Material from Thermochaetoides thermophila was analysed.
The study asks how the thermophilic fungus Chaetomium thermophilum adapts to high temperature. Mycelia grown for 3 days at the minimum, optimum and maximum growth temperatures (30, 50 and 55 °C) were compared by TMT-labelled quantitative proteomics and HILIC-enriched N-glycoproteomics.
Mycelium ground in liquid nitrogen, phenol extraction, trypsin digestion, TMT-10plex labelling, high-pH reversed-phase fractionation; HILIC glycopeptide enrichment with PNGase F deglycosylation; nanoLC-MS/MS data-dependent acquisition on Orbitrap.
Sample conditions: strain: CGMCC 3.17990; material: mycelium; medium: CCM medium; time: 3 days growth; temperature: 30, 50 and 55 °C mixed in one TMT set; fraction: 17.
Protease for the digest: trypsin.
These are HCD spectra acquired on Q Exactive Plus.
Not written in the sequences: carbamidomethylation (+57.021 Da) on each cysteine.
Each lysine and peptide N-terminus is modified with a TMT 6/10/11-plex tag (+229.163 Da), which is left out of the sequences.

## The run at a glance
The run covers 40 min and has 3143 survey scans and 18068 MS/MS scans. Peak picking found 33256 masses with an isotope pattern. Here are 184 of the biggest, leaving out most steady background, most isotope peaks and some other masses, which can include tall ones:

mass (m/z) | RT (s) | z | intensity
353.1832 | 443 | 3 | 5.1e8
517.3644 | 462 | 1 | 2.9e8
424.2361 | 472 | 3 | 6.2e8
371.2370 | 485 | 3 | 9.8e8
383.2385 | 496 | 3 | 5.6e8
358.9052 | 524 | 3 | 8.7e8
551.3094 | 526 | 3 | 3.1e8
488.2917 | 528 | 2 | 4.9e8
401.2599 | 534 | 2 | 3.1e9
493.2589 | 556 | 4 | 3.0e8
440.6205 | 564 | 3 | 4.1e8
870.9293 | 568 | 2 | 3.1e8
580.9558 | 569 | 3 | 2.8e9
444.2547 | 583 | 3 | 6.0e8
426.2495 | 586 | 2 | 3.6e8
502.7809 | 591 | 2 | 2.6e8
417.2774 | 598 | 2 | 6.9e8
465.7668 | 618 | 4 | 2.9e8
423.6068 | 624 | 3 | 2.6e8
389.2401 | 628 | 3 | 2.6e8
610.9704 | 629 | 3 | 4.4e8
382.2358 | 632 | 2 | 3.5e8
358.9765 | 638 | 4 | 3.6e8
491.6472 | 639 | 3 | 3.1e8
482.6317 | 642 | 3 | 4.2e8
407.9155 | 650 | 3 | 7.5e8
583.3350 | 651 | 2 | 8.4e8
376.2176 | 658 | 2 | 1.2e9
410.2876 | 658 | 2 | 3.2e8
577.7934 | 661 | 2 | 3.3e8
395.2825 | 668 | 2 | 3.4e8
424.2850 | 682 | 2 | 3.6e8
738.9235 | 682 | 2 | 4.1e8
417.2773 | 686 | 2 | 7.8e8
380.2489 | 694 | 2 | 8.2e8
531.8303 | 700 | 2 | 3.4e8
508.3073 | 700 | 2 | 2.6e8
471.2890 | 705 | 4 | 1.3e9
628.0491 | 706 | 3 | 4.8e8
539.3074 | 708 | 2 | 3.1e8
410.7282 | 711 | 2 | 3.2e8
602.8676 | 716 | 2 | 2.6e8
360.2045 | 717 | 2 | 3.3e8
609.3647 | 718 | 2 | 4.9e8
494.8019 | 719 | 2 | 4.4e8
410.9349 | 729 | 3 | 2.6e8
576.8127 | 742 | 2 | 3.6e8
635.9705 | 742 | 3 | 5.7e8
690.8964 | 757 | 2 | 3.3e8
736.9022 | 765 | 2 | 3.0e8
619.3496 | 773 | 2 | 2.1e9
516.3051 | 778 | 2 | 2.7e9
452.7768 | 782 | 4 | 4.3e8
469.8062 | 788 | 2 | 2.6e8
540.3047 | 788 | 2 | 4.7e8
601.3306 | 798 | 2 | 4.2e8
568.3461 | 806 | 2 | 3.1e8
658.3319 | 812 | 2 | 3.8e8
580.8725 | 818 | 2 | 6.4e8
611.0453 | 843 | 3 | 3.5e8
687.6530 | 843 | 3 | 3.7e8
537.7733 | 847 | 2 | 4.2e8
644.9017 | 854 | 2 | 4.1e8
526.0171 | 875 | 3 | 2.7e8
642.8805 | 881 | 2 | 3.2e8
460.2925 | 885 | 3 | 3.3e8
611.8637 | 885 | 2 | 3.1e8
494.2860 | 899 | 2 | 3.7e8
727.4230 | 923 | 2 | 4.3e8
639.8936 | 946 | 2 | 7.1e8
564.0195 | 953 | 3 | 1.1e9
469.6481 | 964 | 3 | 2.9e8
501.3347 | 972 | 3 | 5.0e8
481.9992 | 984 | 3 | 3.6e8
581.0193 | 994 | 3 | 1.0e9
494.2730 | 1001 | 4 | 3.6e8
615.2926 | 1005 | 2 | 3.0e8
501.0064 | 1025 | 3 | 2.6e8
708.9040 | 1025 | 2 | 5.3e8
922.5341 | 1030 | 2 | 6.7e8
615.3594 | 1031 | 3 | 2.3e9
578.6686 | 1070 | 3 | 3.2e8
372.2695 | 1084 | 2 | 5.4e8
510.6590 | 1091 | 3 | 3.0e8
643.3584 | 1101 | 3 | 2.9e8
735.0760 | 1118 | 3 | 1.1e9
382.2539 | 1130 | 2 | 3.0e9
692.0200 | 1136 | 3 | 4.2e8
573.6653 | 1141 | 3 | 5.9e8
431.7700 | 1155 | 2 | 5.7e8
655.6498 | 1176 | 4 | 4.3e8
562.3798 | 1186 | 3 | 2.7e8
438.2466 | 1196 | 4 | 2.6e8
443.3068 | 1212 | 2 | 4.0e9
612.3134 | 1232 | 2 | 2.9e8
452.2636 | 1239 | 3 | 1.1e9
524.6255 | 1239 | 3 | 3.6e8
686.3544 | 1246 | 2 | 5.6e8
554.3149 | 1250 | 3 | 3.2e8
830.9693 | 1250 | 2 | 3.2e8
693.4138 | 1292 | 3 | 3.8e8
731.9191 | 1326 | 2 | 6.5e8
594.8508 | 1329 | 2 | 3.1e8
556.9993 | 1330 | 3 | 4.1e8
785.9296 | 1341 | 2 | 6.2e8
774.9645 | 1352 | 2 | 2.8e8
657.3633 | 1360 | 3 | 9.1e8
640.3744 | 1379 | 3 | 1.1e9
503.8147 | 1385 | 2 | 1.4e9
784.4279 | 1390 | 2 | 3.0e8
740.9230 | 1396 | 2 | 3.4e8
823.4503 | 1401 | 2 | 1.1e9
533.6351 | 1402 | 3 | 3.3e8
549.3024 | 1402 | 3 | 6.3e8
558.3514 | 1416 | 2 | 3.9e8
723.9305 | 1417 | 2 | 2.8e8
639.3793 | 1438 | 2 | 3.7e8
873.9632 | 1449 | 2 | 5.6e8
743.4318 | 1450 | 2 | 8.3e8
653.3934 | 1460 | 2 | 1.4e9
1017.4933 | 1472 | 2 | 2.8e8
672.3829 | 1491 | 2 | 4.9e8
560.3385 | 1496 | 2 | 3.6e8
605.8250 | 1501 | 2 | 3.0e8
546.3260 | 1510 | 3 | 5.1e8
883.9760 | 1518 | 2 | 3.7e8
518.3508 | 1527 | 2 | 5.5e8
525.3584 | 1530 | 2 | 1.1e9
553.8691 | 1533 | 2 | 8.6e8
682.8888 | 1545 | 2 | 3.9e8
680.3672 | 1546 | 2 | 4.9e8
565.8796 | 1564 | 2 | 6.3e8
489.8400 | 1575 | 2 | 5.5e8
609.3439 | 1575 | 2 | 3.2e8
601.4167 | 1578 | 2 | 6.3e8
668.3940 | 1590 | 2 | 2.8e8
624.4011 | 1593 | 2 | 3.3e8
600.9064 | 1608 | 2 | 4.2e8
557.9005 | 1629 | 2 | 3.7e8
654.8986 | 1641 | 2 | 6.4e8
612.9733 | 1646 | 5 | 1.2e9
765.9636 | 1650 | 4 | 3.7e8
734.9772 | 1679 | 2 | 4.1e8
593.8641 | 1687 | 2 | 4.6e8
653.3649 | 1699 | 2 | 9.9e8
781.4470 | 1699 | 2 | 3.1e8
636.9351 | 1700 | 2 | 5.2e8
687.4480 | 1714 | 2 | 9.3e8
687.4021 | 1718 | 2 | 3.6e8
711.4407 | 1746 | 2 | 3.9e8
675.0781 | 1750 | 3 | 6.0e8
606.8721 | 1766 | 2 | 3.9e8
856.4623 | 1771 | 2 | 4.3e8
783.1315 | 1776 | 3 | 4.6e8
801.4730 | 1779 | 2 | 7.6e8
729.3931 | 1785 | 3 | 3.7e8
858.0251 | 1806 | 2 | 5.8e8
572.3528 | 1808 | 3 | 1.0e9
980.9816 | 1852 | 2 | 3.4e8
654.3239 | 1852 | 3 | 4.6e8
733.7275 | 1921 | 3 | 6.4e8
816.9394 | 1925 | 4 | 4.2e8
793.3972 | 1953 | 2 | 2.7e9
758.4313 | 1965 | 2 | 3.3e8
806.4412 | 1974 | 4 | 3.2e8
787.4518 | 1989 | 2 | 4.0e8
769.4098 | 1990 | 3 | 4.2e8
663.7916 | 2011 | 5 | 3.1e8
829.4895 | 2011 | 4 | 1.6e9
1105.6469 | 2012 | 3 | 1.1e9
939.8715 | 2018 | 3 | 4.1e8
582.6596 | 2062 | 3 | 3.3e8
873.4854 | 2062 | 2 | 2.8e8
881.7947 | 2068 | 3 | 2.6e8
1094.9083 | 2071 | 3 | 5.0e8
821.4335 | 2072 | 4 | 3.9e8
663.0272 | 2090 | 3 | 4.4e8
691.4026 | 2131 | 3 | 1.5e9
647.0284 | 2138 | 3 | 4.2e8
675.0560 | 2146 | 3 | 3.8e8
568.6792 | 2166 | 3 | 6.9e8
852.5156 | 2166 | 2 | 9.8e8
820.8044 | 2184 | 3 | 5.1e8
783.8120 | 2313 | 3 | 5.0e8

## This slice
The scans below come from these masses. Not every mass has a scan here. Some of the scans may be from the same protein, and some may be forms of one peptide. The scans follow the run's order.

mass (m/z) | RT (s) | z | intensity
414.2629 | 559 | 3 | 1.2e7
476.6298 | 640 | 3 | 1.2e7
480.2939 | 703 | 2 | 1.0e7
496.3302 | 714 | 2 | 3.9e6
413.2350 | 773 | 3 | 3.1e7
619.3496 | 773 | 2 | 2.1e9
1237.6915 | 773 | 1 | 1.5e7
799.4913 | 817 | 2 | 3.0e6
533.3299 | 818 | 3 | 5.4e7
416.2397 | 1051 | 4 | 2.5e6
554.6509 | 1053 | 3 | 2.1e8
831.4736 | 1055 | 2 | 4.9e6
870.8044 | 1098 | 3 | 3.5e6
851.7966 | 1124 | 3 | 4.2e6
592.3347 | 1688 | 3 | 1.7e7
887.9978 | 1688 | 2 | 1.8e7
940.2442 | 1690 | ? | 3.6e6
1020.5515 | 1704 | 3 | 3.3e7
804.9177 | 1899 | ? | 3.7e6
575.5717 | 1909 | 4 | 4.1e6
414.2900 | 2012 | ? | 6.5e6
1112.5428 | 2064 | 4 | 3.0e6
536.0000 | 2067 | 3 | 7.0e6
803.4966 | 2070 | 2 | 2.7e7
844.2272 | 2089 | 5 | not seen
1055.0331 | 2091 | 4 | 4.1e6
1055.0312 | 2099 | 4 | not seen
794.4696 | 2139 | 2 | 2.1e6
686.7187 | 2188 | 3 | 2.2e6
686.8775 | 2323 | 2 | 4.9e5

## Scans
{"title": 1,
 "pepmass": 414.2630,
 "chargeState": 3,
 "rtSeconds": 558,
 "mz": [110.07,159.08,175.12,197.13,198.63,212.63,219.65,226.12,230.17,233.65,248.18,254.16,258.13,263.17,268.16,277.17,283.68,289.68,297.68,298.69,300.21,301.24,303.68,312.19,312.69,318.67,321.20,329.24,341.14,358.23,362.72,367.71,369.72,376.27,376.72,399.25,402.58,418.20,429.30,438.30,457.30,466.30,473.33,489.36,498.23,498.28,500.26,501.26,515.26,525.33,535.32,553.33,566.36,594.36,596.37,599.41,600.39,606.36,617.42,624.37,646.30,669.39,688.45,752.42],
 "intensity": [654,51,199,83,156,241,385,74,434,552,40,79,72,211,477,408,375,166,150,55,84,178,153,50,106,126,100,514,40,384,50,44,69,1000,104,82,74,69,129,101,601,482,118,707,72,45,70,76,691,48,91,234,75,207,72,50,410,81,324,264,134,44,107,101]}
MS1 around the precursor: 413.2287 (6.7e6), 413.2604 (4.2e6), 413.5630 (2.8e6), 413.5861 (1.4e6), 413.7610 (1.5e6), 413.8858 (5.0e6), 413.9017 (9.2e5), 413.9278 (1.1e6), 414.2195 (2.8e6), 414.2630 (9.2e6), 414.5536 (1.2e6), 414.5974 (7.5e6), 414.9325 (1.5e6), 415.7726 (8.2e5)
Matched peaks: Imm-H 110.07 | internal-SA 159.08 | cleaved tag 230.17 | b2²⁺ 233.65 | b3-H2O²⁺ 268.16 | b3²⁺ 277.17 | a1 301.24 | b4-H2O²⁺ 303.68 | b4²⁺ 312.69 | b1 329.24 | b5-H2O²⁺ 367.71 | y1 376.27 | b5²⁺ 376.72 | a2 438.30 | b2 466.30 | y2 489.36 | a3 525.33 | b3-H2O 535.32 | b3 553.33 | a4 596.37 | y3-H2O 599.41 | y3-NH3 600.39 | b4-H2O 606.36 | y3 617.42 | b4 624.37 | y4 688.45 | b5 752.42
Candidate: VHSAQIK
Confidence: 0.99
Protein: DNA damage-inducible protein 1 (CTHT_0029630, G0S8E8, Chaetomium thermophilum)

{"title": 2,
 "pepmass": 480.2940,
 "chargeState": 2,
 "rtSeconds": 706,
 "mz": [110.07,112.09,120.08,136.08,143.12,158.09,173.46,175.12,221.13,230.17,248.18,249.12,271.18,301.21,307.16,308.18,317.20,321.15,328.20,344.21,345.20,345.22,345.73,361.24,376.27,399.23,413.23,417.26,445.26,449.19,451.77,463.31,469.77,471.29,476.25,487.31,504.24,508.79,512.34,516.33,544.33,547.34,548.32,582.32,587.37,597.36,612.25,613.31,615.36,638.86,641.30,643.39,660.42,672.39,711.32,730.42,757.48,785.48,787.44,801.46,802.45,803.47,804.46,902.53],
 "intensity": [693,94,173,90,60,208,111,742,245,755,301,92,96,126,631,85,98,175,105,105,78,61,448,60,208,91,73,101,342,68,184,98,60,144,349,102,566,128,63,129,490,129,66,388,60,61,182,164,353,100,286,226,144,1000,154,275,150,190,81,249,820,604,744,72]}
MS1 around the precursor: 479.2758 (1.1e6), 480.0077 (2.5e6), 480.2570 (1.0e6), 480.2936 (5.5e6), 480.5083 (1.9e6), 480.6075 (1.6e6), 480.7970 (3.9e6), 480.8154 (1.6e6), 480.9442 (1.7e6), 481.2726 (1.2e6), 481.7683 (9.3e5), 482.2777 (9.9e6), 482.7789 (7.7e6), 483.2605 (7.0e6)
Matched peaks: Imm-R-NH3 112.09 | y1-NH3 158.09 | y1 175.12 | cleaved tag 230.17 | y2-NH3 271.18 | b1 317.20 | y3-NH3 328.20 | y3 345.22 | y4-NH3 399.23 | a3 417.26 | b3 445.26 | parent-H2O²⁺ 471.29 | a4 516.33 | b4 544.33 | a5 587.37 | b5-H2O 597.36 | b5 615.36 | y7 643.39 | b6 672.39 | a7 757.48 | b7 785.48
Candidate: SGAVAGLR
Confidence: 0.99
Protein: Asparaginase-like protein (CTHT_0019190, G0S305, Chaetomium thermophilum)

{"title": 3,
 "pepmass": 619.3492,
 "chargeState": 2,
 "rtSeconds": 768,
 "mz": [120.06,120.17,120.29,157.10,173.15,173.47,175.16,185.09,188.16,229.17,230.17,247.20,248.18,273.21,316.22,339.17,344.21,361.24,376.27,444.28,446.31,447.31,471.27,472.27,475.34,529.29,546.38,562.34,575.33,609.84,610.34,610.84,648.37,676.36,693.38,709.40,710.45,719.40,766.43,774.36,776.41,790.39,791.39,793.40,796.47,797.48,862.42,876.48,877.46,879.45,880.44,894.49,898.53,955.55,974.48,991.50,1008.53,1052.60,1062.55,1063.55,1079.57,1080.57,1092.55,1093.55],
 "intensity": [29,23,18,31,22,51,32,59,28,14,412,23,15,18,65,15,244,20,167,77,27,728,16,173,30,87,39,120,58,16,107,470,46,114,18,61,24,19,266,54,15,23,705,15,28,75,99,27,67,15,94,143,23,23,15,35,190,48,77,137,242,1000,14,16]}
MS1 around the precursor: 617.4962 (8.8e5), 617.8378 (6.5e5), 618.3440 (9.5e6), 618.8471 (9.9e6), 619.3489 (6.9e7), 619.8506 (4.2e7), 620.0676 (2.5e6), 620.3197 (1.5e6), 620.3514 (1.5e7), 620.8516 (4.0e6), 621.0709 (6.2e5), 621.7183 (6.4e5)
Matched peaks: cleaved tag 230.17 | a1 316.22 | b1 344.21 | y1 376.27 | a2 444.28 | y2 447.31 | b2 472.27 | b3 529.29 | y3 562.34 | parent-H2O²⁺ 610.34 | parent-NH3²⁺ 610.84 | a4 648.37 | b4 676.36 | y5 766.43 | b5-NH3 774.36 | b5 791.39 | b6 862.42 | y6-H2O 876.48 | y6-NH3 877.46 | y6 894.49
Candidate: NQGFDAK
Confidence: 0.99
Protein: Glucanase (CTHT_0050750, G0SD43, Chaetomium thermophilum)

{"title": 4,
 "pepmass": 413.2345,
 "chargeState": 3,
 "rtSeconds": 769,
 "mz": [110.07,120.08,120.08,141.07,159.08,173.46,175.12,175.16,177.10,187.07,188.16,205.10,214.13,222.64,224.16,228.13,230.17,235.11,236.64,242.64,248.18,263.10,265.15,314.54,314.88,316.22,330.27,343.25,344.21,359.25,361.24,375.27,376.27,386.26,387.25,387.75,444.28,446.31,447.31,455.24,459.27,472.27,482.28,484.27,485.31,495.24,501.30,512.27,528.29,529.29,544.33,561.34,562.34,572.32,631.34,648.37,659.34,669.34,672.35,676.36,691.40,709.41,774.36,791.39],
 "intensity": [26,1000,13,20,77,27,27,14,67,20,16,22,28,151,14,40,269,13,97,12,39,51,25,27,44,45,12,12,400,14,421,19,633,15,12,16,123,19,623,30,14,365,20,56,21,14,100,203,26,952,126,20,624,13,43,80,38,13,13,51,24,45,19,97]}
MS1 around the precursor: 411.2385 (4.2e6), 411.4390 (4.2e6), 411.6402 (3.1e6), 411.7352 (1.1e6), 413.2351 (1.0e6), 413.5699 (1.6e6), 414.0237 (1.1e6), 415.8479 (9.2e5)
The same neutral mass as scan 3, at another charge and at about the same time. Shared peaks include scan 3's b1, b2, b3, b4, b5, y1, y2 and y3.
Matched peaks: Imm-F 120.08 | internal-DA-CO 159.08 | internal-GF-CO 177.10 | internal-DA 187.07 | internal-GF 205.10 | y2²⁺ 224.16 | cleaved tag 230.17 | internal-FD-CO 235.11 | internal-FD 263.10 | a1 316.22 | b1 344.21 | y1-NH3 359.25 | y1 376.27 | a2 444.28 | y2 447.31 | b2-NH3 455.24 | b2 472.27 | a3 501.30 | b3-NH3 512.27 | b3 529.29 | y3-H2O 544.33 | y3 562.34 | a4 648.37 | b4-NH3 659.34 | b4 676.36 | y4-H2O 691.40 | y4 709.41 | b5-NH3 774.36 | b5 791.39
Candidate: NQGFDAK
Confidence: 0.99
Protein: Glucanase (CTHT_0050750, G0SD43, Chaetomium thermophilum)

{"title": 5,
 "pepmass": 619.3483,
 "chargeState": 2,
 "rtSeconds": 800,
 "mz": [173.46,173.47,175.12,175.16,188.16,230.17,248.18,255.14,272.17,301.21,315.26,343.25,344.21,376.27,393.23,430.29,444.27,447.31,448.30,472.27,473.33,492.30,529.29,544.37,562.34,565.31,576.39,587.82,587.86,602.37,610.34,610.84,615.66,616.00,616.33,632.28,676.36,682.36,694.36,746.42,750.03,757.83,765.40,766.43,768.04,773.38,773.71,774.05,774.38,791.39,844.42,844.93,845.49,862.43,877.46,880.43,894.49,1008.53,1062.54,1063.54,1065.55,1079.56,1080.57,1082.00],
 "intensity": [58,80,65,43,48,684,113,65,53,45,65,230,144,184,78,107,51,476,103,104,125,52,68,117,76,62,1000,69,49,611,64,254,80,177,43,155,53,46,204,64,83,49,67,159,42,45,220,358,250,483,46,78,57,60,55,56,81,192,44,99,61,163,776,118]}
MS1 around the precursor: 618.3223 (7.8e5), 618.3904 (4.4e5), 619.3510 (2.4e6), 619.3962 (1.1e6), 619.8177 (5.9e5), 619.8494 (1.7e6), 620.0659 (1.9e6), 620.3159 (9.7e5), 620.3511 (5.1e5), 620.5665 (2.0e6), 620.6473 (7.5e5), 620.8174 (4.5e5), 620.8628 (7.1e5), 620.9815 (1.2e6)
Same neutral mass as scan 4, at another charge. The peaks in common include scan 4's b1, b2, b3, b4, b5, y1, y2 and y3.
Matched peaks: cleaved tag 230.17 | b1 344.21 | y1 376.27 | y2-NH3 430.29 | a2 444.27 | y2 447.31 | b2 472.27 | b3 529.29 | y3 562.34 | parent-H2O²⁺ 610.34 | parent-NH3²⁺ 610.84 | b4 676.36 | y5 766.43 | b5-H2O 773.38 | b5 791.39 | b6 862.43 | y6-NH3 877.46 | y6 894.49
Candidate: NQGFDAK
Confidence: 0.99
Protein: Glucanase (CTHT_0050750, G0SD43, Chaetomium thermophilum)

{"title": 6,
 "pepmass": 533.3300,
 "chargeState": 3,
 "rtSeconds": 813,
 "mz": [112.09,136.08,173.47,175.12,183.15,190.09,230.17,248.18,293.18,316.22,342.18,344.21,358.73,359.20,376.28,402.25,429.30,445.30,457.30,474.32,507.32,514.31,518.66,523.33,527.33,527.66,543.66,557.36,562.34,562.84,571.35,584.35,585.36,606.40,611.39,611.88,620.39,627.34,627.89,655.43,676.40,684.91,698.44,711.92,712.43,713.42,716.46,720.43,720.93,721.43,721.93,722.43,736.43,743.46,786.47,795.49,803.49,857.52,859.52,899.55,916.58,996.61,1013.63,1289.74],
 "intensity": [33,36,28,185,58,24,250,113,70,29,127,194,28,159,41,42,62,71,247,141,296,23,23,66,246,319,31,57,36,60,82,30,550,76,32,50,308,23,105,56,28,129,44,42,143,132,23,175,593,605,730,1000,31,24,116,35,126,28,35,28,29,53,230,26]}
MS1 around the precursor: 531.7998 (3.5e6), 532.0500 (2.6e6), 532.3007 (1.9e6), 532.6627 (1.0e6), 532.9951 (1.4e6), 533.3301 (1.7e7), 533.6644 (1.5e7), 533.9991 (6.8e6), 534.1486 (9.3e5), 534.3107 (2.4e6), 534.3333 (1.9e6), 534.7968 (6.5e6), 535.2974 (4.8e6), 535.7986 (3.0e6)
Matched peaks: Imm-R-NH3 112.09 | y1 175.12 | cleaved tag 230.17 | a1 316.22 | y3-NH3 342.18 | b1 344.21 | y4²⁺ 358.73 | y3 359.20 | y5²⁺ 402.25 | a2 429.30 | internal-SK 445.30 | b2 457.30 | y7²⁺ 507.32 | parent-H2O³⁺ 527.33 | parent-NH3³⁺ 527.66 | a3 557.36 | y8-H2O²⁺ 562.34 | y8-NH3²⁺ 562.84 | y8²⁺ 571.35 | b3 585.36 | b7-H2O²⁺ 611.39 | b7-NH3²⁺ 611.88 | b7²⁺ 620.39 | y9²⁺ 627.89 | internal-PISK 655.43 | b9²⁺ 712.43 | y4 716.46 | y5-NH3 786.47 | b5 795.49 | y5 803.49 | y6-NH3 899.55 | y6 916.58 | y7-NH3 996.61 | y7 1013.63
Candidate: NLQPISKPSR
Confidence: 0.99
Protein: Ribosomal protein S8-like protein (CTHT_0055170, G0SBX8, Chaetomium thermophilum)

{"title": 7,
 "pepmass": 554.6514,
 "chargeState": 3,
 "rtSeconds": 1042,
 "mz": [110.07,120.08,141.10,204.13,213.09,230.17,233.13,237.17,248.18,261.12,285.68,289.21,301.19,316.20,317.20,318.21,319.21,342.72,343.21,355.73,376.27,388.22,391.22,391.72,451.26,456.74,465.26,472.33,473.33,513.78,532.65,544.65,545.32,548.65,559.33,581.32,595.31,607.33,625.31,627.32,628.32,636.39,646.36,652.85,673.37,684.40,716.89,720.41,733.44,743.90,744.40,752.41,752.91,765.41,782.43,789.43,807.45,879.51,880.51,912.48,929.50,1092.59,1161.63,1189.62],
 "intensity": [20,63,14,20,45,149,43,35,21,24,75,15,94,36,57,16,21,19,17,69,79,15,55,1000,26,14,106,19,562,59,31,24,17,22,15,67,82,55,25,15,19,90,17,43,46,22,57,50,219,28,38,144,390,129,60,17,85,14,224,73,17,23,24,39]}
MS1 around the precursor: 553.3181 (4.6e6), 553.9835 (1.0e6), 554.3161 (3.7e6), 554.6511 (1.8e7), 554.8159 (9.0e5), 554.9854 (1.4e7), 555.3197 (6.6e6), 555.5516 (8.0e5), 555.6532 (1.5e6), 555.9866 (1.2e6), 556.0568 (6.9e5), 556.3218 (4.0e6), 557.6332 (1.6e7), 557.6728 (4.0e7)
Matched peaks: Imm-F 120.08 | internal-PD 213.09 | cleaved tag 230.17 | internal-PY-CO 233.13 | y2²⁺ 237.17 | internal-PY 261.12 | b3²⁺ 285.68 | a1 289.21 | b1 317.20 | y1 376.27 | b5²⁺ 391.72 | b6-NH3²⁺ 456.74 | b6²⁺ 465.26 | y2 473.33 | b7²⁺ 513.78 | parent-H2O³⁺ 548.65 | b8²⁺ 595.31 | y3 636.39 | y9²⁺ 673.37 | y4 733.44 | b5-NH3 765.41 | b5 782.43 | y5 880.51 | b6-NH3 912.48 | b6 929.50 | y7 1092.59 | a8 1161.63 | b8 1189.62
Candidate: SPRPDFPYPK
Confidence: 0.99
Protein: 2,3-bisphosphoglycerate-independent phosphoglycerate mutase (CTHT_0016420, G0S293, Chaetomium thermophilum)

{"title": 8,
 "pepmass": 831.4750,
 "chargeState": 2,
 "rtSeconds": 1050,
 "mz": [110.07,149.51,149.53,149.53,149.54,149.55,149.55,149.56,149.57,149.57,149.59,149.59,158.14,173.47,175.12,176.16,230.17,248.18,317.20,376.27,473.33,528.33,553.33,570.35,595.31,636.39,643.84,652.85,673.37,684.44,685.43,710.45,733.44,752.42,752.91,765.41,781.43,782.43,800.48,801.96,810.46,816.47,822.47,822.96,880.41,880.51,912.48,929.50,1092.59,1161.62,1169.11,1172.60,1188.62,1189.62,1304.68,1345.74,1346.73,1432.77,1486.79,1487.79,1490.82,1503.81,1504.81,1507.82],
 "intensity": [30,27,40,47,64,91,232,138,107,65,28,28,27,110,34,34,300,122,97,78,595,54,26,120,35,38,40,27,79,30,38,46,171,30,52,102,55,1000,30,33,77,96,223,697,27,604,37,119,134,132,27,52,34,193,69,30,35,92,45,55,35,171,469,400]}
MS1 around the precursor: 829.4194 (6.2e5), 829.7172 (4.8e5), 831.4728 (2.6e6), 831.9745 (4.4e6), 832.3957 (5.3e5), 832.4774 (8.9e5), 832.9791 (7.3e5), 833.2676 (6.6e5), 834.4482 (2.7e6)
The same neutral mass as scan 7, in a different charge state and at about the same time. Recurring here: scan 7's b8²⁺, y1, y2, y3, y4, y5, y7 and y9²⁺.
Matched peaks: cleaved tag 230.17 | b1 317.20 | y1 376.27 | y2 473.33 | b3-NH3 553.33 | b3 570.35 | b8²⁺ 595.31 | y3 636.39 | b9²⁺ 643.84 | y9²⁺ 673.37 | y4 733.44 | b5-NH3 765.41 | b5 782.43 | parent-H2O²⁺ 822.47 | parent-NH3²⁺ 822.96 | y5 880.51 | b6-NH3 912.48 | b6 929.50 | y7 1092.59 | a8 1161.62 | b8-NH3 1172.60 | b8 1189.62 | y9 1345.74
Candidate: SPRPDFPYPK
Confidence: 0.99
Protein: 2,3-bisphosphoglycerate-independent phosphoglycerate mutase (CTHT_0016420, G0S293, Chaetomium thermophilum)

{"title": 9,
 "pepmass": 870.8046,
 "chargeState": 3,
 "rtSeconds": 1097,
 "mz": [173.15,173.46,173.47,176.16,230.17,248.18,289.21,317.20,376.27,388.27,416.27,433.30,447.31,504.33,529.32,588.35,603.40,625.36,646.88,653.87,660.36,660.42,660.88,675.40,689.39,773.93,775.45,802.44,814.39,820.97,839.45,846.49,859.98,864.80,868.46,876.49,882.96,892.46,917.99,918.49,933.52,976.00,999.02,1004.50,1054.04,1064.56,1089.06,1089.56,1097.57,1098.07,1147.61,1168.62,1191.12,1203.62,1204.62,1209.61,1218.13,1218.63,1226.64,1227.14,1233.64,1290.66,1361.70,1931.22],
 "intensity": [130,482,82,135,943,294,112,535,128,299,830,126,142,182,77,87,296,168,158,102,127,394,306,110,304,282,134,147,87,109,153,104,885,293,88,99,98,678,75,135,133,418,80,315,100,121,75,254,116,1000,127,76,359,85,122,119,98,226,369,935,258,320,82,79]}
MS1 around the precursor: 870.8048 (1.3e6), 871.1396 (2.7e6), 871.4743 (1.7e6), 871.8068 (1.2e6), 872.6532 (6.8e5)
Matched peaks: -
Candidate: unassigned

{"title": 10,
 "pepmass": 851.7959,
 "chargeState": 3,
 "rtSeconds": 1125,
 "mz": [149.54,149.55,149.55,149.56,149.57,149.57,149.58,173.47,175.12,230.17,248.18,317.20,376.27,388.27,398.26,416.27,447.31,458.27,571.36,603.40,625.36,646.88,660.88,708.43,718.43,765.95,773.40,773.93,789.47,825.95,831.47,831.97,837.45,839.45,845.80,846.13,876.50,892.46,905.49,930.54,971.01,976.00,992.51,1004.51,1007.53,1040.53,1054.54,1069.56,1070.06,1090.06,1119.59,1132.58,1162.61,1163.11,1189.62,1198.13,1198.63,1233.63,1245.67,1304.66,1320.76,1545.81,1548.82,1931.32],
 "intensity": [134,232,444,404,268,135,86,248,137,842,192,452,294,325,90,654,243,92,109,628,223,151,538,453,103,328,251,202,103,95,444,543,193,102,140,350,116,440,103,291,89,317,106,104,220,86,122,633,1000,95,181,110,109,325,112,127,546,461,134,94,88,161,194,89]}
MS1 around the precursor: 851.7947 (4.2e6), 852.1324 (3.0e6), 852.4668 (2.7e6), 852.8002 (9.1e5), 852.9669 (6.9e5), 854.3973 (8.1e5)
Matched peaks: cleaved tag 230.17 | b1 317.20 | y1 376.27 | a2 388.27 | b2-H2O 398.26 | b2 416.27 | y2 447.31 | y4 603.40 | b7²⁺ 625.36 | b8²⁺ 660.88 | y5 718.43 | b10²⁺ 773.93 | y6 789.47 | y12²⁺ 831.47 | y12²⁺+i 831.97 | b11²⁺ 839.45 | parent-H2O³⁺ 845.80 | parent-NH3³⁺ 846.13 | y7 876.50 | b6 892.46 | internal-PTYDKA 905.49 | b14²⁺ 976.00 | b15²⁺ 1004.51 | y8 1007.53 | y16²⁺ 1069.56 | y16²⁺+i 1070.06 | y10 1233.63 | y11 1304.66 | b8 1320.76
Candidate: SVPTYDKAPEMSADGVAK
Confidence: 0.99
Protein: 2,3-bisphosphoglycerate-independent phosphoglycerate mutase (CTHT_0016420, G0S293, Chaetomium thermophilum)

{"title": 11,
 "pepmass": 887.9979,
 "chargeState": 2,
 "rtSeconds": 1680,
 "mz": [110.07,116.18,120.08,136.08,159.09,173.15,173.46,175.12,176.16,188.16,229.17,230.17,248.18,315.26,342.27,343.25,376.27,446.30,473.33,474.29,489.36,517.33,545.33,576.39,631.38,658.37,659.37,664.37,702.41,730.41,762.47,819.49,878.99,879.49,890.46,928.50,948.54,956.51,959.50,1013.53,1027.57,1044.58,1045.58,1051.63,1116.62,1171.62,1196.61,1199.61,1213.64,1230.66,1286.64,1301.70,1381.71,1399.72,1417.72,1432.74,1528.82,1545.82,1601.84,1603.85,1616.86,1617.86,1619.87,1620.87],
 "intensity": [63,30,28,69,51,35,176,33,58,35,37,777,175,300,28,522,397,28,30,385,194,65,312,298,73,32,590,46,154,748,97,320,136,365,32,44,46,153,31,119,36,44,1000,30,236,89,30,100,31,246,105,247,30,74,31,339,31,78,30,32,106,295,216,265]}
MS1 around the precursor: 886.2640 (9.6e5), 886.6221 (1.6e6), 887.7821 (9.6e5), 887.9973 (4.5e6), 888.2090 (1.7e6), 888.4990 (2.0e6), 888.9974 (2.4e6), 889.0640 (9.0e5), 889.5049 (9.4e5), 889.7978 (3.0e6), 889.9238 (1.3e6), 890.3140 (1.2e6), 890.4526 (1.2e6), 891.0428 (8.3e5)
Matched peaks: Imm-W 159.09 | cleaved tag 230.17 | a1 315.26 | b1 343.25 | y1 376.27 | a2 446.30 | b2 474.29 | y2 489.36 | a3 517.33 | b3 545.33 | y3 576.39 | a4 631.38 | b4 659.37 | a5 702.41 | b5 730.41 | y4 762.47 | y5 819.49 | parent-H2O²⁺ 878.99 | parent-NH3²⁺ 879.49 | a7 928.50 | y6 948.54 | b7 956.51 | b8 1013.53 | y7-H2O 1027.57 | y7 1045.58 | y8 1116.62 | a9 1171.62 | b9 1199.61 | y9-NH3 1213.64 | y9 1230.66 | b10 1286.64 | y10 1301.70 | b11-H2O 1381.71 | b11 1399.72 | y11 1432.74
Candidate: IMANAPEGWSLK
Confidence: 0.99
Protein: 2,3-bisphosphoglycerate-independent phosphoglycerate mutase (CTHT_0016420, G0S293, Chaetomium thermophilum)

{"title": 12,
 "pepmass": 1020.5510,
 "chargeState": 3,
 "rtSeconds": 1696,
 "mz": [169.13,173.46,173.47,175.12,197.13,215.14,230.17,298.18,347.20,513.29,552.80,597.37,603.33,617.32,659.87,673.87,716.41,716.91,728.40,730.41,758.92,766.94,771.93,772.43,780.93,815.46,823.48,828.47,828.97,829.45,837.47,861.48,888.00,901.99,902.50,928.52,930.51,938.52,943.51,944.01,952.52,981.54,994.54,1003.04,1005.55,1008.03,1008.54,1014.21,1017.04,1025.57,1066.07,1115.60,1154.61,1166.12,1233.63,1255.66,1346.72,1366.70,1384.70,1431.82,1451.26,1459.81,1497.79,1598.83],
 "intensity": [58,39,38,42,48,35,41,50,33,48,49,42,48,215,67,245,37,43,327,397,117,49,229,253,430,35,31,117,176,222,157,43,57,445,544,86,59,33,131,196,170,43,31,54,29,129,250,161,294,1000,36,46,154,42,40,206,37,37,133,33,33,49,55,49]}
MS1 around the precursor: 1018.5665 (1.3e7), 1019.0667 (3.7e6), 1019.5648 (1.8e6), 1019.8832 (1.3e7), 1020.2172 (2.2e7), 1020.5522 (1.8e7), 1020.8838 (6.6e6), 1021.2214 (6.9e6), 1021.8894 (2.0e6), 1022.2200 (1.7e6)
Matched peaks: internal-PV-CO 169.13 | y1 175.12 | internal-PV 197.13 | internal-LT 215.14 | cleaved tag 230.17 | internal-PVT 298.18 | y3 347.20 | y10²⁺ 513.29 | b9²⁺ 552.80 | b4 597.37 | b10²⁺ 617.32 | b11²⁺ 673.87 | y7 728.40 | b12²⁺ 730.41 | b13-H2O²⁺ 771.93 | b13-H2O²⁺+i 772.43 | b13²⁺ 780.93 | b14-H2O²⁺ 828.47 | b14-H2O²⁺+i 828.97 | y8 829.45 | b14²⁺ 837.47 | b7-NH3 861.48 | b15²⁺ 901.99 | b15²⁺+i 902.50 | y9 928.52 | b16-H2O²⁺ 943.51 | b16-NH3²⁺ 944.01 | b16²⁺ 952.52 | b17-H2O²⁺ 1008.03 | y10-NH3 1008.54 | parent-NH3³⁺ 1014.21 | b17²⁺ 1017.04 | y10 1025.57 | y11 1154.61 | b10 1233.63 | y12 1255.66 | b11 1346.72 | y13-H2O 1366.70 | y13 1384.70 | a12 1431.82 | b12 1459.81 | y14 1497.79 | y15 1598.83
Candidate: GGPRPPSPEELLTLETEPVTPANVATR as its M+2 isotope
Confidence: 0.99
Protein: Ribosomal protein S8-like protein (CTHT_0055170, G0SBX8, Chaetomium thermophilum)

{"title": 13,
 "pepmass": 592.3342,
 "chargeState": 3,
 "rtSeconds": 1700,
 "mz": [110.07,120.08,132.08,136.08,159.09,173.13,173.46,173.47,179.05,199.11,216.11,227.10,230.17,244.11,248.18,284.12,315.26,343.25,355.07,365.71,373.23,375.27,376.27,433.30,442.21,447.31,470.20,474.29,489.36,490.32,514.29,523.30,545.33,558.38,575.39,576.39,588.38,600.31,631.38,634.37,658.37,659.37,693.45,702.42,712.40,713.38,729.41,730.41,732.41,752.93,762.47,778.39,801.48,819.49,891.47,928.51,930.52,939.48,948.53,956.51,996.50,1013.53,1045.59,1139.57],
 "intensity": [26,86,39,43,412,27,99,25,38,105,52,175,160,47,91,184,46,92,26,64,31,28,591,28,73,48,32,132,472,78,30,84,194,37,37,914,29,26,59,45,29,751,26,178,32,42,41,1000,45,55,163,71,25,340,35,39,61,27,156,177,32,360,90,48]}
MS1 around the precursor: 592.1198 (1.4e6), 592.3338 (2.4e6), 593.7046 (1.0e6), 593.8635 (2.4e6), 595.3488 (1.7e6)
Same neutral mass as scan 11, in a different charge state and at about the same time. The peaks in common include scan 11's b8, y1, y2, y3, y4, y5, y6 and y7.
Matched peaks: Imm-W 159.09 | internal-PE-CO 199.11 | internal-GW-CO 216.11 | internal-PE 227.10 | cleaved tag 230.17 | internal-GW 244.11 | internal-PEG 284.12 | a1 315.26 | b1 343.25 | y4-NH3²⁺ 373.23 | y1 376.27 | internal-PEGW 470.20 | b2 474.29 | y2 489.36 | y7-H2O²⁺ 514.29 | y7²⁺ 523.30 | b3 545.33 | y3-H2O 558.38 | y3 576.39 | a4 631.38 | b4 659.37 | a5 702.42 | b5-H2O 712.40 | b5-NH3 713.38 | b5 730.41 | y4 762.47 | y5-H2O 801.48 | y5 819.49 | a7 928.51 | y6-H2O 930.52 | b7-NH3 939.48 | y6 948.53 | b7 956.51 | b8-NH3 996.50 | b8 1013.53 | y7 1045.59
Candidate: IMANAPEGWSLK
Confidence: 0.99
Protein: 2,3-bisphosphoglycerate-independent phosphoglycerate mutase (CTHT_0016420, G0S293, Chaetomium thermophilum)

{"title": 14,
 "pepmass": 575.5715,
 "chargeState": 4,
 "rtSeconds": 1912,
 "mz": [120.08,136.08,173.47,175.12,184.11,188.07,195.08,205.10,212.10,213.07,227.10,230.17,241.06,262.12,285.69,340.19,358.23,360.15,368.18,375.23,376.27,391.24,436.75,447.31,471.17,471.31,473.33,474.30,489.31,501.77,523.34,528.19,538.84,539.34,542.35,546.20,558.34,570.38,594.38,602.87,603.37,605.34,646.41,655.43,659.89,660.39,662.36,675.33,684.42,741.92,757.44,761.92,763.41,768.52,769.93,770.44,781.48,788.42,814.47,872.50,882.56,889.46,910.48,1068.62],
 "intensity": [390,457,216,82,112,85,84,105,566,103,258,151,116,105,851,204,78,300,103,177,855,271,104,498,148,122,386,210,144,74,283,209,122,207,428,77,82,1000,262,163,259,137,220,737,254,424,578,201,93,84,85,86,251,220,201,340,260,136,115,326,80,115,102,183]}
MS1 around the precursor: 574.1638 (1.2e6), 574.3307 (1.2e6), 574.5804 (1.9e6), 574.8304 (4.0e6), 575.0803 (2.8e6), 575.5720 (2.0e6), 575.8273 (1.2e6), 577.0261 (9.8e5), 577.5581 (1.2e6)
Matched peaks: Imm-F 120.08 | cleaved tag 230.17 | b1 358.23 | internal-DPF 360.15 | y1 376.27 | y6²⁺ 436.75 | y2 447.31 | b2 471.31 | b3 542.35 | y3-NH3 558.34 | y4 646.41 | b4 655.43 | y5-H2O 757.44 | b5 768.52 | y6 872.50 | b6 882.56 | b8 1068.62
Candidate: QIALLNADPFDPEAQAK
Confidence: 0.99
Protein: DNA damage-inducible protein 1 (CTHT_0029630, G0S8E8, Chaetomium thermophilum)

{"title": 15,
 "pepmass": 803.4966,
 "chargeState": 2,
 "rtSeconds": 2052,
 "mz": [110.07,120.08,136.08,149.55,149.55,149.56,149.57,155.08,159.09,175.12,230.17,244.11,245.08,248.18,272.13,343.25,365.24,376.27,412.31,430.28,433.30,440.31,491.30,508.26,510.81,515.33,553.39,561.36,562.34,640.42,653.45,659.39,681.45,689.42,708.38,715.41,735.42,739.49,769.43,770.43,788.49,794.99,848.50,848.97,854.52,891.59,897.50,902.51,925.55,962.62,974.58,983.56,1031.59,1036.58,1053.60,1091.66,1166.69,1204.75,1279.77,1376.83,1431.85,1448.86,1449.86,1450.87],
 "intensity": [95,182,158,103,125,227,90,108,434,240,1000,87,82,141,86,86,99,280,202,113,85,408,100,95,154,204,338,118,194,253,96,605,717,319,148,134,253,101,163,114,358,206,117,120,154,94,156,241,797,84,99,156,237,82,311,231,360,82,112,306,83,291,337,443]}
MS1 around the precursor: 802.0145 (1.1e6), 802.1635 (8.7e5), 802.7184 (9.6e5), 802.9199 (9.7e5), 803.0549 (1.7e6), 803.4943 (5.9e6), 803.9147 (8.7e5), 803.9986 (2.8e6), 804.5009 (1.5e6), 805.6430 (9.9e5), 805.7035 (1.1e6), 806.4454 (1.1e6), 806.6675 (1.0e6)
Matched peaks: y1 175.12 | cleaved tag 230.17 | y2-NH3 272.13 | a2 412.31 | b2 440.31 | y4 515.33 | b3 553.39 | a4 653.45 | b4 681.45 | y6 715.41 | parent-NH3²⁺ 794.99 | b6 891.59 | y8 925.55 | b7 962.62 | y9-NH3 1036.58 | y9 1053.60 | b8 1091.66 | y10 1166.69 | b9 1204.75 | y11 1279.77
Candidate: PILQPLAELINR
Confidence: 0.99
Protein: NADH dehydrogenase (Ubiquinone)-like protein (CTHT_0048740, G0SB35, Chaetomium thermophilum)

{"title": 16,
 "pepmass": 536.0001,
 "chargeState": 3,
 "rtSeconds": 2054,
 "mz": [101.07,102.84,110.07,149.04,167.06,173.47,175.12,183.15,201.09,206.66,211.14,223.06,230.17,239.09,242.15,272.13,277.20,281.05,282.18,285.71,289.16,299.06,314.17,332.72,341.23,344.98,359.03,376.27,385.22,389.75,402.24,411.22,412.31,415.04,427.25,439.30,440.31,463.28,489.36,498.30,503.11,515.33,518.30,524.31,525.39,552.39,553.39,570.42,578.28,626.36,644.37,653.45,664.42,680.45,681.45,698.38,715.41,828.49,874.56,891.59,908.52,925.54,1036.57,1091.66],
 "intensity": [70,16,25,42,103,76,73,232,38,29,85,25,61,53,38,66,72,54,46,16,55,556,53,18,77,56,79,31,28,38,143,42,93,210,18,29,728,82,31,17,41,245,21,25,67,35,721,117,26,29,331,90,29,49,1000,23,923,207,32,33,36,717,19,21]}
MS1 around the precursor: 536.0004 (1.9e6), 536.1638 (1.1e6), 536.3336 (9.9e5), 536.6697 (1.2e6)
The same neutral mass as scan 15, at another charge and at about the same time. The peaks in common include that scan's b3, b4, b6, b8, y1, y4, y6 and y8.
Matched peaks: Imm-Q 101.07 | y1 175.12 | internal-PL-CO 183.15 | internal-AE 201.09 | internal-PL 211.14 | cleaved tag 230.17 | internal-LQ 242.15 | y2-NH3 272.13 | internal-PLA 282.18 | y2 289.16 | internal-LAE 314.17 | y3-NH3 385.22 | y3 402.24 | internal-PLAE 411.22 | a2 412.31 | internal-LAEL 427.25 | b2 440.31 | y8²⁺ 463.28 | y4-NH3 498.30 | y4 515.33 | y9-H2O²⁺ 518.30 | internal-PLAEL 524.31 | a3 525.39 | b3 553.39 | y5-H2O 626.36 | y5 644.37 | a4 653.45 | b4-NH3 664.42 | b4 681.45 | y6-NH3 698.38 | y6 715.41 | y7 828.49 | b6-NH3 874.56 | b6 891.59 | y8-NH3 908.52 | y8 925.54 | y9-NH3 1036.57 | b8 1091.66
Candidate: PILQPLAELINR
Confidence: 0.99
Protein: NADH dehydrogenase (Ubiquinone)-like protein (CTHT_0048740, G0SB35, Chaetomium thermophilum)

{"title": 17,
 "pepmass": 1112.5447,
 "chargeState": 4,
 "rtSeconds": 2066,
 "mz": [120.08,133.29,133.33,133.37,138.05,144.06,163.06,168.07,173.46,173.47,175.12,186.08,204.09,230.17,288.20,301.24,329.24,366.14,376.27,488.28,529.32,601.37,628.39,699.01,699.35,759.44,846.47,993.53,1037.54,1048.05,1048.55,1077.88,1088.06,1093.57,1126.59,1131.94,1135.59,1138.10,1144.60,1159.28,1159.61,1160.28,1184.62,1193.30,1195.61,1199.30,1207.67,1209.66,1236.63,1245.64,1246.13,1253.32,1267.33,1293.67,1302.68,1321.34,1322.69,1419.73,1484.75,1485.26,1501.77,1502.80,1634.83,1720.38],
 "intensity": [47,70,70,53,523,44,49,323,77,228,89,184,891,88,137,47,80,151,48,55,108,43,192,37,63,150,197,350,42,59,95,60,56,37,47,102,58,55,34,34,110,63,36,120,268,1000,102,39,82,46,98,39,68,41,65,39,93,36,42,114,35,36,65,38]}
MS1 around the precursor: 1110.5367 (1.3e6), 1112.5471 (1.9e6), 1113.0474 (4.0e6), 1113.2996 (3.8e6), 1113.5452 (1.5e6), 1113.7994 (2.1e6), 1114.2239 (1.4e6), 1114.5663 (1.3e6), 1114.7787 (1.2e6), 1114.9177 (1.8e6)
Matched peaks: -
Candidate: no confident match

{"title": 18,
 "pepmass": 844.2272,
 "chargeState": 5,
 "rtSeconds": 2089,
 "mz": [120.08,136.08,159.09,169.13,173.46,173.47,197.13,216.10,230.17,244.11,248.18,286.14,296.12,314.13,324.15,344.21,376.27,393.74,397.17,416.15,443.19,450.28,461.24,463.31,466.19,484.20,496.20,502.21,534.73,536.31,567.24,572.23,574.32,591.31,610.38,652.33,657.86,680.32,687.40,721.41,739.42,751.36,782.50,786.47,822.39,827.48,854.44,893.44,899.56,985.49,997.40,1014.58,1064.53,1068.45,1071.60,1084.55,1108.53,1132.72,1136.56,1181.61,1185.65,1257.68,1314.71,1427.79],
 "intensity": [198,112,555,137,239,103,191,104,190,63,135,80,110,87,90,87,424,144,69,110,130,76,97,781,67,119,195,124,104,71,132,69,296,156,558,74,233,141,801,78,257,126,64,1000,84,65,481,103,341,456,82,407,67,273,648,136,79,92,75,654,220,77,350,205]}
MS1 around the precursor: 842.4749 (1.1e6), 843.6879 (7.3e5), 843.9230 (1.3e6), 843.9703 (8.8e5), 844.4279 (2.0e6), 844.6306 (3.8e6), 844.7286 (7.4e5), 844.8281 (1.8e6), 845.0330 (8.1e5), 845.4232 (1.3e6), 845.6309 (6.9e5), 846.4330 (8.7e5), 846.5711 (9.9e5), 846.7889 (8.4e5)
Matched peaks: Imm-F 120.08 | Imm-W 159.09 | internal-PV-CO 169.13 | internal-PV 197.13 | internal-NT 216.10 | cleaved tag 230.17 | internal-GW 244.11 | internal-IDG 286.14 | internal-PSE-H2O 296.12 | internal-PSE 314.13 | internal-PPE 324.15 | y1 376.27 | internal-DGWG 416.15 | internal-PVMD 443.19 | b2 461.24 | y2 463.31 | internal-PPEGD 496.20 | internal-PSETS 502.21 | internal-PPEGDA 567.24 | internal-PVMDE 572.23 | b3 574.32 | y8²⁺ 591.31 | y3 610.38 | b4 687.40 | y4-H2O 721.41 | y4 739.42 | b5 786.47 | y5 854.44 | b6 899.56 | y6 985.49 | b7 1014.58 | b8 1071.60 | y7 1084.55 | y20-NH3²⁺ 1136.56 | y8 1181.61 | b9 1257.68 | b10 1314.71 | b11 1427.79
Candidate: ACLIVIDGWGIPSETSPPEGDAIAAANTPVMDEFSK
Confidence: 0.99
Protein: 2,3-bisphosphoglycerate-independent phosphoglycerate mutase (CTHT_0016420, G0S293, Chaetomium thermophilum)

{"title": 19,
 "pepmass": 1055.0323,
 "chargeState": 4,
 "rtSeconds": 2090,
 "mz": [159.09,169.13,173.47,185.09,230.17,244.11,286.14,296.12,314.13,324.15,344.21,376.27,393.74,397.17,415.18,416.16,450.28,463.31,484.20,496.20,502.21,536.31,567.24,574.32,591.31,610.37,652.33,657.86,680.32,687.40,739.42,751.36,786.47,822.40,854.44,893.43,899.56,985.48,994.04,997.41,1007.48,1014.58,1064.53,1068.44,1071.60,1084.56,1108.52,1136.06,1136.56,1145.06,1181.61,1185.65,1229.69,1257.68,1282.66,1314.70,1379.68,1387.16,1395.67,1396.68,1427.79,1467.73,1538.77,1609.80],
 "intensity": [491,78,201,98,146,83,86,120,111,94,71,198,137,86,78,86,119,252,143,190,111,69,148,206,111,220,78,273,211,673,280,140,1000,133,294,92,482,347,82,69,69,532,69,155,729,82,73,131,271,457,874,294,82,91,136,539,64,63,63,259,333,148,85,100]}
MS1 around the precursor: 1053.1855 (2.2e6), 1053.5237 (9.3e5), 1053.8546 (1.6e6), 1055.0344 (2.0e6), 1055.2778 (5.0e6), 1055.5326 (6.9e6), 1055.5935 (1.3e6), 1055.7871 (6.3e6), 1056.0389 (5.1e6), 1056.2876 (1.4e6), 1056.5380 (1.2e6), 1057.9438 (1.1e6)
The same neutral mass as scan 18, at another charge and at about the same time. The peaks in common include that scan's y2, y3, y4, y5, y6, y7, y8 and y8²⁺.
Matched peaks: Imm-W 159.09 | internal-PS 185.09 | cleaved tag 230.17 | internal-GW 244.11 | internal-IDG 286.14 | internal-PSE-H2O 296.12 | internal-PSE 314.13 | internal-PPE 324.15 | y1 376.27 | internal-PSET 415.18 | internal-DGWG 416.16 | y2 463.31 | internal-PPEGD 496.20 | internal-PSETS 502.21 | internal-PPEGDA 567.24 | b3 574.32 | y8²⁺ 591.31 | y3 610.37 | b4 687.40 | y4 739.42 | b5 786.47 | y5 854.44 | b6 899.56 | y6 985.48 | b7 1014.58 | b8 1071.60 | y7 1084.56 | y20-H2O²⁺ 1136.06 | y20-NH3²⁺ 1136.56 | y20²⁺ 1145.06 | y8 1181.61 | a9 1229.69 | b9 1257.68 | y9 1282.66 | b10 1314.70 | y10-NH3 1379.68 | y25-NH3²⁺ 1387.16 | y25²⁺ 1395.67 | y10 1396.68 | b11 1427.79 | y11 1467.73 | y12 1538.77 | y13 1609.80
Candidate: ACLIVIDGWGIPSETSPPEGDAIAAANTPVMDEFSK
Confidence: 0.99
Protein: 2,3-bisphosphoglycerate-independent phosphoglycerate mutase (CTHT_0016420, G0S293, Chaetomium thermophilum)

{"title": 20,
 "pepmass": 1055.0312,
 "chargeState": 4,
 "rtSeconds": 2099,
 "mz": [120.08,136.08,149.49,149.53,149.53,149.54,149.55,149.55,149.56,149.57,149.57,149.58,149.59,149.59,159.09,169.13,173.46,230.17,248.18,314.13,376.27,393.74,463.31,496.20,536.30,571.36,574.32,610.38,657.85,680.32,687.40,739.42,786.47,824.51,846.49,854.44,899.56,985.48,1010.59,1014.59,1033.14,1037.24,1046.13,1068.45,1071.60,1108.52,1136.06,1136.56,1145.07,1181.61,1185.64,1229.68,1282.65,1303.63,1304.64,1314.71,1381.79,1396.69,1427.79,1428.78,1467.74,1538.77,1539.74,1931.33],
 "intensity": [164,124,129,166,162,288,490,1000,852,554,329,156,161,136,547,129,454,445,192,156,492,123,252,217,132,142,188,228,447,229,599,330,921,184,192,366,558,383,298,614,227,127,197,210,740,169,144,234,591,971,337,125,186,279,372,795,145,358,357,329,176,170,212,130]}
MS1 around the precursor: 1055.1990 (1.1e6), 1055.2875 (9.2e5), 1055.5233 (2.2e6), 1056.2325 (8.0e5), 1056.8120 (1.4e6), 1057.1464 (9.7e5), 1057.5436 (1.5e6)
Same neutral mass as scan 18, in a different charge state and at about the same time. The peaks in common include that scan's b11, y1, y2, y3, y4, y5, y6 and y8.
Matched peaks: Imm-F 120.08 | Imm-W 159.09 | cleaved tag 230.17 | internal-PSE 314.13 | y1 376.27 | y2 463.31 | internal-PPEGD 496.20 | b3 574.32 | y3 610.38 | b4 687.40 | y4 739.42 | b5 786.47 | y5 854.44 | b6 899.56 | y6 985.48 | b7 1014.59 | b8 1071.60 | y20-H2O²⁺ 1136.06 | y20-NH3²⁺ 1136.56 | y20²⁺ 1145.07 | y8 1181.61 | y9 1282.65 | y23²⁺ 1303.63 | b10 1314.71 | y10 1396.69 | b11 1427.79 | y11 1467.74 | y12 1538.77
Candidate: ACLIVIDGWGIPSETSPPEGDAIAAANTPVMDEFSK
Confidence: 0.99
Protein: 2,3-bisphosphoglycerate-independent phosphoglycerate mutase (CTHT_0016420, G0S293, Chaetomium thermophilum)

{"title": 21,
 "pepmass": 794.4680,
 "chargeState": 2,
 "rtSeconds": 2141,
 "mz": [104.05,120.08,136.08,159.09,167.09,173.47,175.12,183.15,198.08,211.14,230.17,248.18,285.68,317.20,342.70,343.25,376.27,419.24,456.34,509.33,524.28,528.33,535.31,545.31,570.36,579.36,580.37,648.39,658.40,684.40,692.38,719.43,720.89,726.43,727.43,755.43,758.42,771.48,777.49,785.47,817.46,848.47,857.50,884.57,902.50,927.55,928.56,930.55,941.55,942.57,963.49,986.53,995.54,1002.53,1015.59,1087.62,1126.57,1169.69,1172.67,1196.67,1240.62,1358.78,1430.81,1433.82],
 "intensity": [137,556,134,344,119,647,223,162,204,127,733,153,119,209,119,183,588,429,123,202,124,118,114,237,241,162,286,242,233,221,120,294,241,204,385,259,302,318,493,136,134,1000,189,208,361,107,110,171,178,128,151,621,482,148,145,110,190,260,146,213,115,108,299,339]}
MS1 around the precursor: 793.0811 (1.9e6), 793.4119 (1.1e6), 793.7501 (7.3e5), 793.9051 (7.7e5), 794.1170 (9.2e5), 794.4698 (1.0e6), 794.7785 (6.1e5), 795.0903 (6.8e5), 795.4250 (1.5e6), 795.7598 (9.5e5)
Matched peaks: Imm-M 104.05 | y1 175.12 | cleaved tag 230.17 | b1 317.20 | y3 419.24 | b3 545.31 | b4 658.40 | b5 771.48 | parent-H2O²⁺ 785.47 | y7 817.46 | b6 884.57 | y8 930.55 | b9 1169.69 | y10 1172.67
Candidate: SVELLLGLDMLR
Confidence: 0.99
Protein: DNA damage-inducible protein 1 (CTHT_0029630, G0S8E8, Chaetomium thermophilum)

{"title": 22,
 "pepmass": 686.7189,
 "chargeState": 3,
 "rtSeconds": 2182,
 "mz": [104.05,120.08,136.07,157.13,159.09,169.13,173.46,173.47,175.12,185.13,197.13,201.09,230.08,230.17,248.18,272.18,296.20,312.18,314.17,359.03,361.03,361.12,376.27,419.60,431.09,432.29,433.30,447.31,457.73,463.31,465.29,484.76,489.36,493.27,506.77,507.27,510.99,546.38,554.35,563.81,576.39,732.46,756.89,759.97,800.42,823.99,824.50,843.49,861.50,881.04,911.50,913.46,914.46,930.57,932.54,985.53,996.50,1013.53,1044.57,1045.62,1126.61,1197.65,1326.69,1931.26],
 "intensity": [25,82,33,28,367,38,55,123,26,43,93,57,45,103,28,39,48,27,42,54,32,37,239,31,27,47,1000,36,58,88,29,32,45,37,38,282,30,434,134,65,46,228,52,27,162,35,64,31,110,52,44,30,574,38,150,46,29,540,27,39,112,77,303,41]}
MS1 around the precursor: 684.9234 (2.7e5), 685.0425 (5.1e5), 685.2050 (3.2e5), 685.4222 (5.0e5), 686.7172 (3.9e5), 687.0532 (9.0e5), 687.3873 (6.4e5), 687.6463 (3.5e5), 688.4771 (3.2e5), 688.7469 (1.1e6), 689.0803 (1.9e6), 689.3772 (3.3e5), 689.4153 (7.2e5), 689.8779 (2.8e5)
Matched peaks: Imm-M 104.05 | internal-LA-CO 157.13 | Imm-W 159.09 | internal-LA 185.13 | internal-AE 201.09 | internal-DN 230.08 | cleaved tag 230.17 | internal-LAE 314.17 | internal-MDN 361.12 | y1 376.27 | y2 433.30 | y3 546.38 | b3 554.35 | y4 732.46 | b5 800.42 | y5-H2O 843.49 | y5 861.50 | b6 914.46 | y6 932.54 | a7 985.53 | b7-NH3 996.50 | b7 1013.53 | y7 1045.62 | b8 1126.61 | b9 1197.65 | b10 1326.69
Candidate: PQVMDNVLAEWLGK
Confidence: 0.99
Protein: 2,3-bisphosphoglycerate-independent phosphoglycerate mutase (CTHT_0016420, G0S293, Chaetomium thermophilum)

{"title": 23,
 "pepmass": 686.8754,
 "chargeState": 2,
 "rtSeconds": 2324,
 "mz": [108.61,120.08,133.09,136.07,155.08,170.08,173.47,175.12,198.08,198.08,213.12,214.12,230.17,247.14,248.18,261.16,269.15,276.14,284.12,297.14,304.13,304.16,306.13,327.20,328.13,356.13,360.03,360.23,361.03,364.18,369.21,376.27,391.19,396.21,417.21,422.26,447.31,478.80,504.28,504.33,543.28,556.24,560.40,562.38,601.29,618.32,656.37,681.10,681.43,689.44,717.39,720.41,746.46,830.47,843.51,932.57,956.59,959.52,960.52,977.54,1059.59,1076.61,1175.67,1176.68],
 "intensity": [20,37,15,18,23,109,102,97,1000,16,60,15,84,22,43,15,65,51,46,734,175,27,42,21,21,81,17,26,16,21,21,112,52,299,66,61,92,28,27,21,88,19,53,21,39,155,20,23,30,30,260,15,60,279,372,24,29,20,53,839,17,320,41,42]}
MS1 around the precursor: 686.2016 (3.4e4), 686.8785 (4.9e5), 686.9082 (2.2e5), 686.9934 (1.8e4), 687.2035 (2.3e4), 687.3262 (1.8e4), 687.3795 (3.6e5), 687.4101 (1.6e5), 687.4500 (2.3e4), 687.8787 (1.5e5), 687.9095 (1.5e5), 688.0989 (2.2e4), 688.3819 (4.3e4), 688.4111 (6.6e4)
Matched peaks: -
Candidate: unknown

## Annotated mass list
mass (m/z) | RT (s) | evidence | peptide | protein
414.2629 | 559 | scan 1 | VHSAQIK | DNA damage-inducible protein 1 (G0S8E8)
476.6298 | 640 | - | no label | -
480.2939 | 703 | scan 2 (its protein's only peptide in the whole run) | SGAVAGLR | Asparaginase-like protein (G0S305) (rests on one peptide)
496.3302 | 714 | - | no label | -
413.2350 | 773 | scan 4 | NQGFDAK | Glucanase (G0SD43)
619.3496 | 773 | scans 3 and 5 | NQGFDAK | Glucanase (G0SD43)
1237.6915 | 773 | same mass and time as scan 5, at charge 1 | NQGFDAK | Glucanase (G0SD43)
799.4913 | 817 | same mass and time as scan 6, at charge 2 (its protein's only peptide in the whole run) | NLQPISKPSR | Ribosomal protein S8-like protein (G0SBX8) (rests on one peptide)
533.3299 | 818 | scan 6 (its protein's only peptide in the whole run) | NLQPISKPSR | Ribosomal protein S8-like protein (G0SBX8) (rests on one peptide)
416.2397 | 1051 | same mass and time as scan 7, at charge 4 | SPRPDFPYPK | 2,3-bisphosphoglycerate-independent phosphoglycerate mutase (G0S293)
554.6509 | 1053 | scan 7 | SPRPDFPYPK | 2,3-bisphosphoglycerate-independent phosphoglycerate mutase (G0S293)
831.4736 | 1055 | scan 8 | SPRPDFPYPK | 2,3-bisphosphoglycerate-independent phosphoglycerate mutase (G0S293)
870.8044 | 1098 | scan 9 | no label | -
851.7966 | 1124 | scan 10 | SVPTYDKAPEMSADGVAK | 2,3-bisphosphoglycerate-independent phosphoglycerate mutase (G0S293)
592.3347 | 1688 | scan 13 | IMANAPEGWSLK | 2,3-bisphosphoglycerate-independent phosphoglycerate mutase (G0S293)
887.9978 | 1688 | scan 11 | IMANAPEGWSLK | 2,3-bisphosphoglycerate-independent phosphoglycerate mutase (G0S293)
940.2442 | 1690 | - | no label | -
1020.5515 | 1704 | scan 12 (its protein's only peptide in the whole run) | GGPRPPSPEELLTLETEPVTPANVATR as its M+2 isotope | Ribosomal protein S8-like protein (G0SBX8) (rests on one peptide)
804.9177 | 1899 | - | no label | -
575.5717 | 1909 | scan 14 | QIALLNADPFDPEAQAK | DNA damage-inducible protein 1 (G0S8E8)
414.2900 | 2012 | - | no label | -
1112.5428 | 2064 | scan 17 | no label | -
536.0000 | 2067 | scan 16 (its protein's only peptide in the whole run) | PILQPLAELINR | NADH dehydrogenase (Ubiquinone)-like protein (G0SB35) (rests on one peptide)
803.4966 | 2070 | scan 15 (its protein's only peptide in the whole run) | PILQPLAELINR | NADH dehydrogenase (Ubiquinone)-like protein (G0SB35) (rests on one peptide)
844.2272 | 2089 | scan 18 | ACLIVIDGWGIPSETSPPEGDAIAAANTPVMDEFSK | 2,3-bisphosphoglycerate-independent phosphoglycerate mutase (G0S293)
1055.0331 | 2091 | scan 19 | ACLIVIDGWGIPSETSPPEGDAIAAANTPVMDEFSK | 2,3-bisphosphoglycerate-independent phosphoglycerate mutase (G0S293)
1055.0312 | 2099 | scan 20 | ACLIVIDGWGIPSETSPPEGDAIAAANTPVMDEFSK | 2,3-bisphosphoglycerate-independent phosphoglycerate mutase (G0S293)
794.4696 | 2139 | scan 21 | SVELLLGLDMLR | DNA damage-inducible protein 1 (G0S8E8)
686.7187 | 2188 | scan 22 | PQVMDNVLAEWLGK | 2,3-bisphosphoglycerate-independent phosphoglycerate mutase (G0S293)
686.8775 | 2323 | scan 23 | no label | -

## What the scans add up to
- Scans 1, 14 and 21: 3 peptides of DNA damage-inducible protein 1 (CTHT_0029630, G0S8E8, Chaetomium thermophilum). These scans cover residues 251-267, 356-362 and 379-390 of its 507 residues.
- Scans 6 and 12: 2 peptides of Ribosomal protein S8-like protein (CTHT_0055170, G0SBX8, Chaetomium thermophilum). These scans cover residues 51-77 and 94-103 of its 161 residues.
- Scans 7, 8, 10, 11, 13, 18, 19, 20 and 22: 5 peptides of 2,3-bisphosphoglycerate-independent phosphoglycerate mutase (CTHT_0016420, G0S293, Chaetomium thermophilum). These scans cover residues 7-42, 279-288, 309-322, 368-385 and 474-485 of its 519 residues.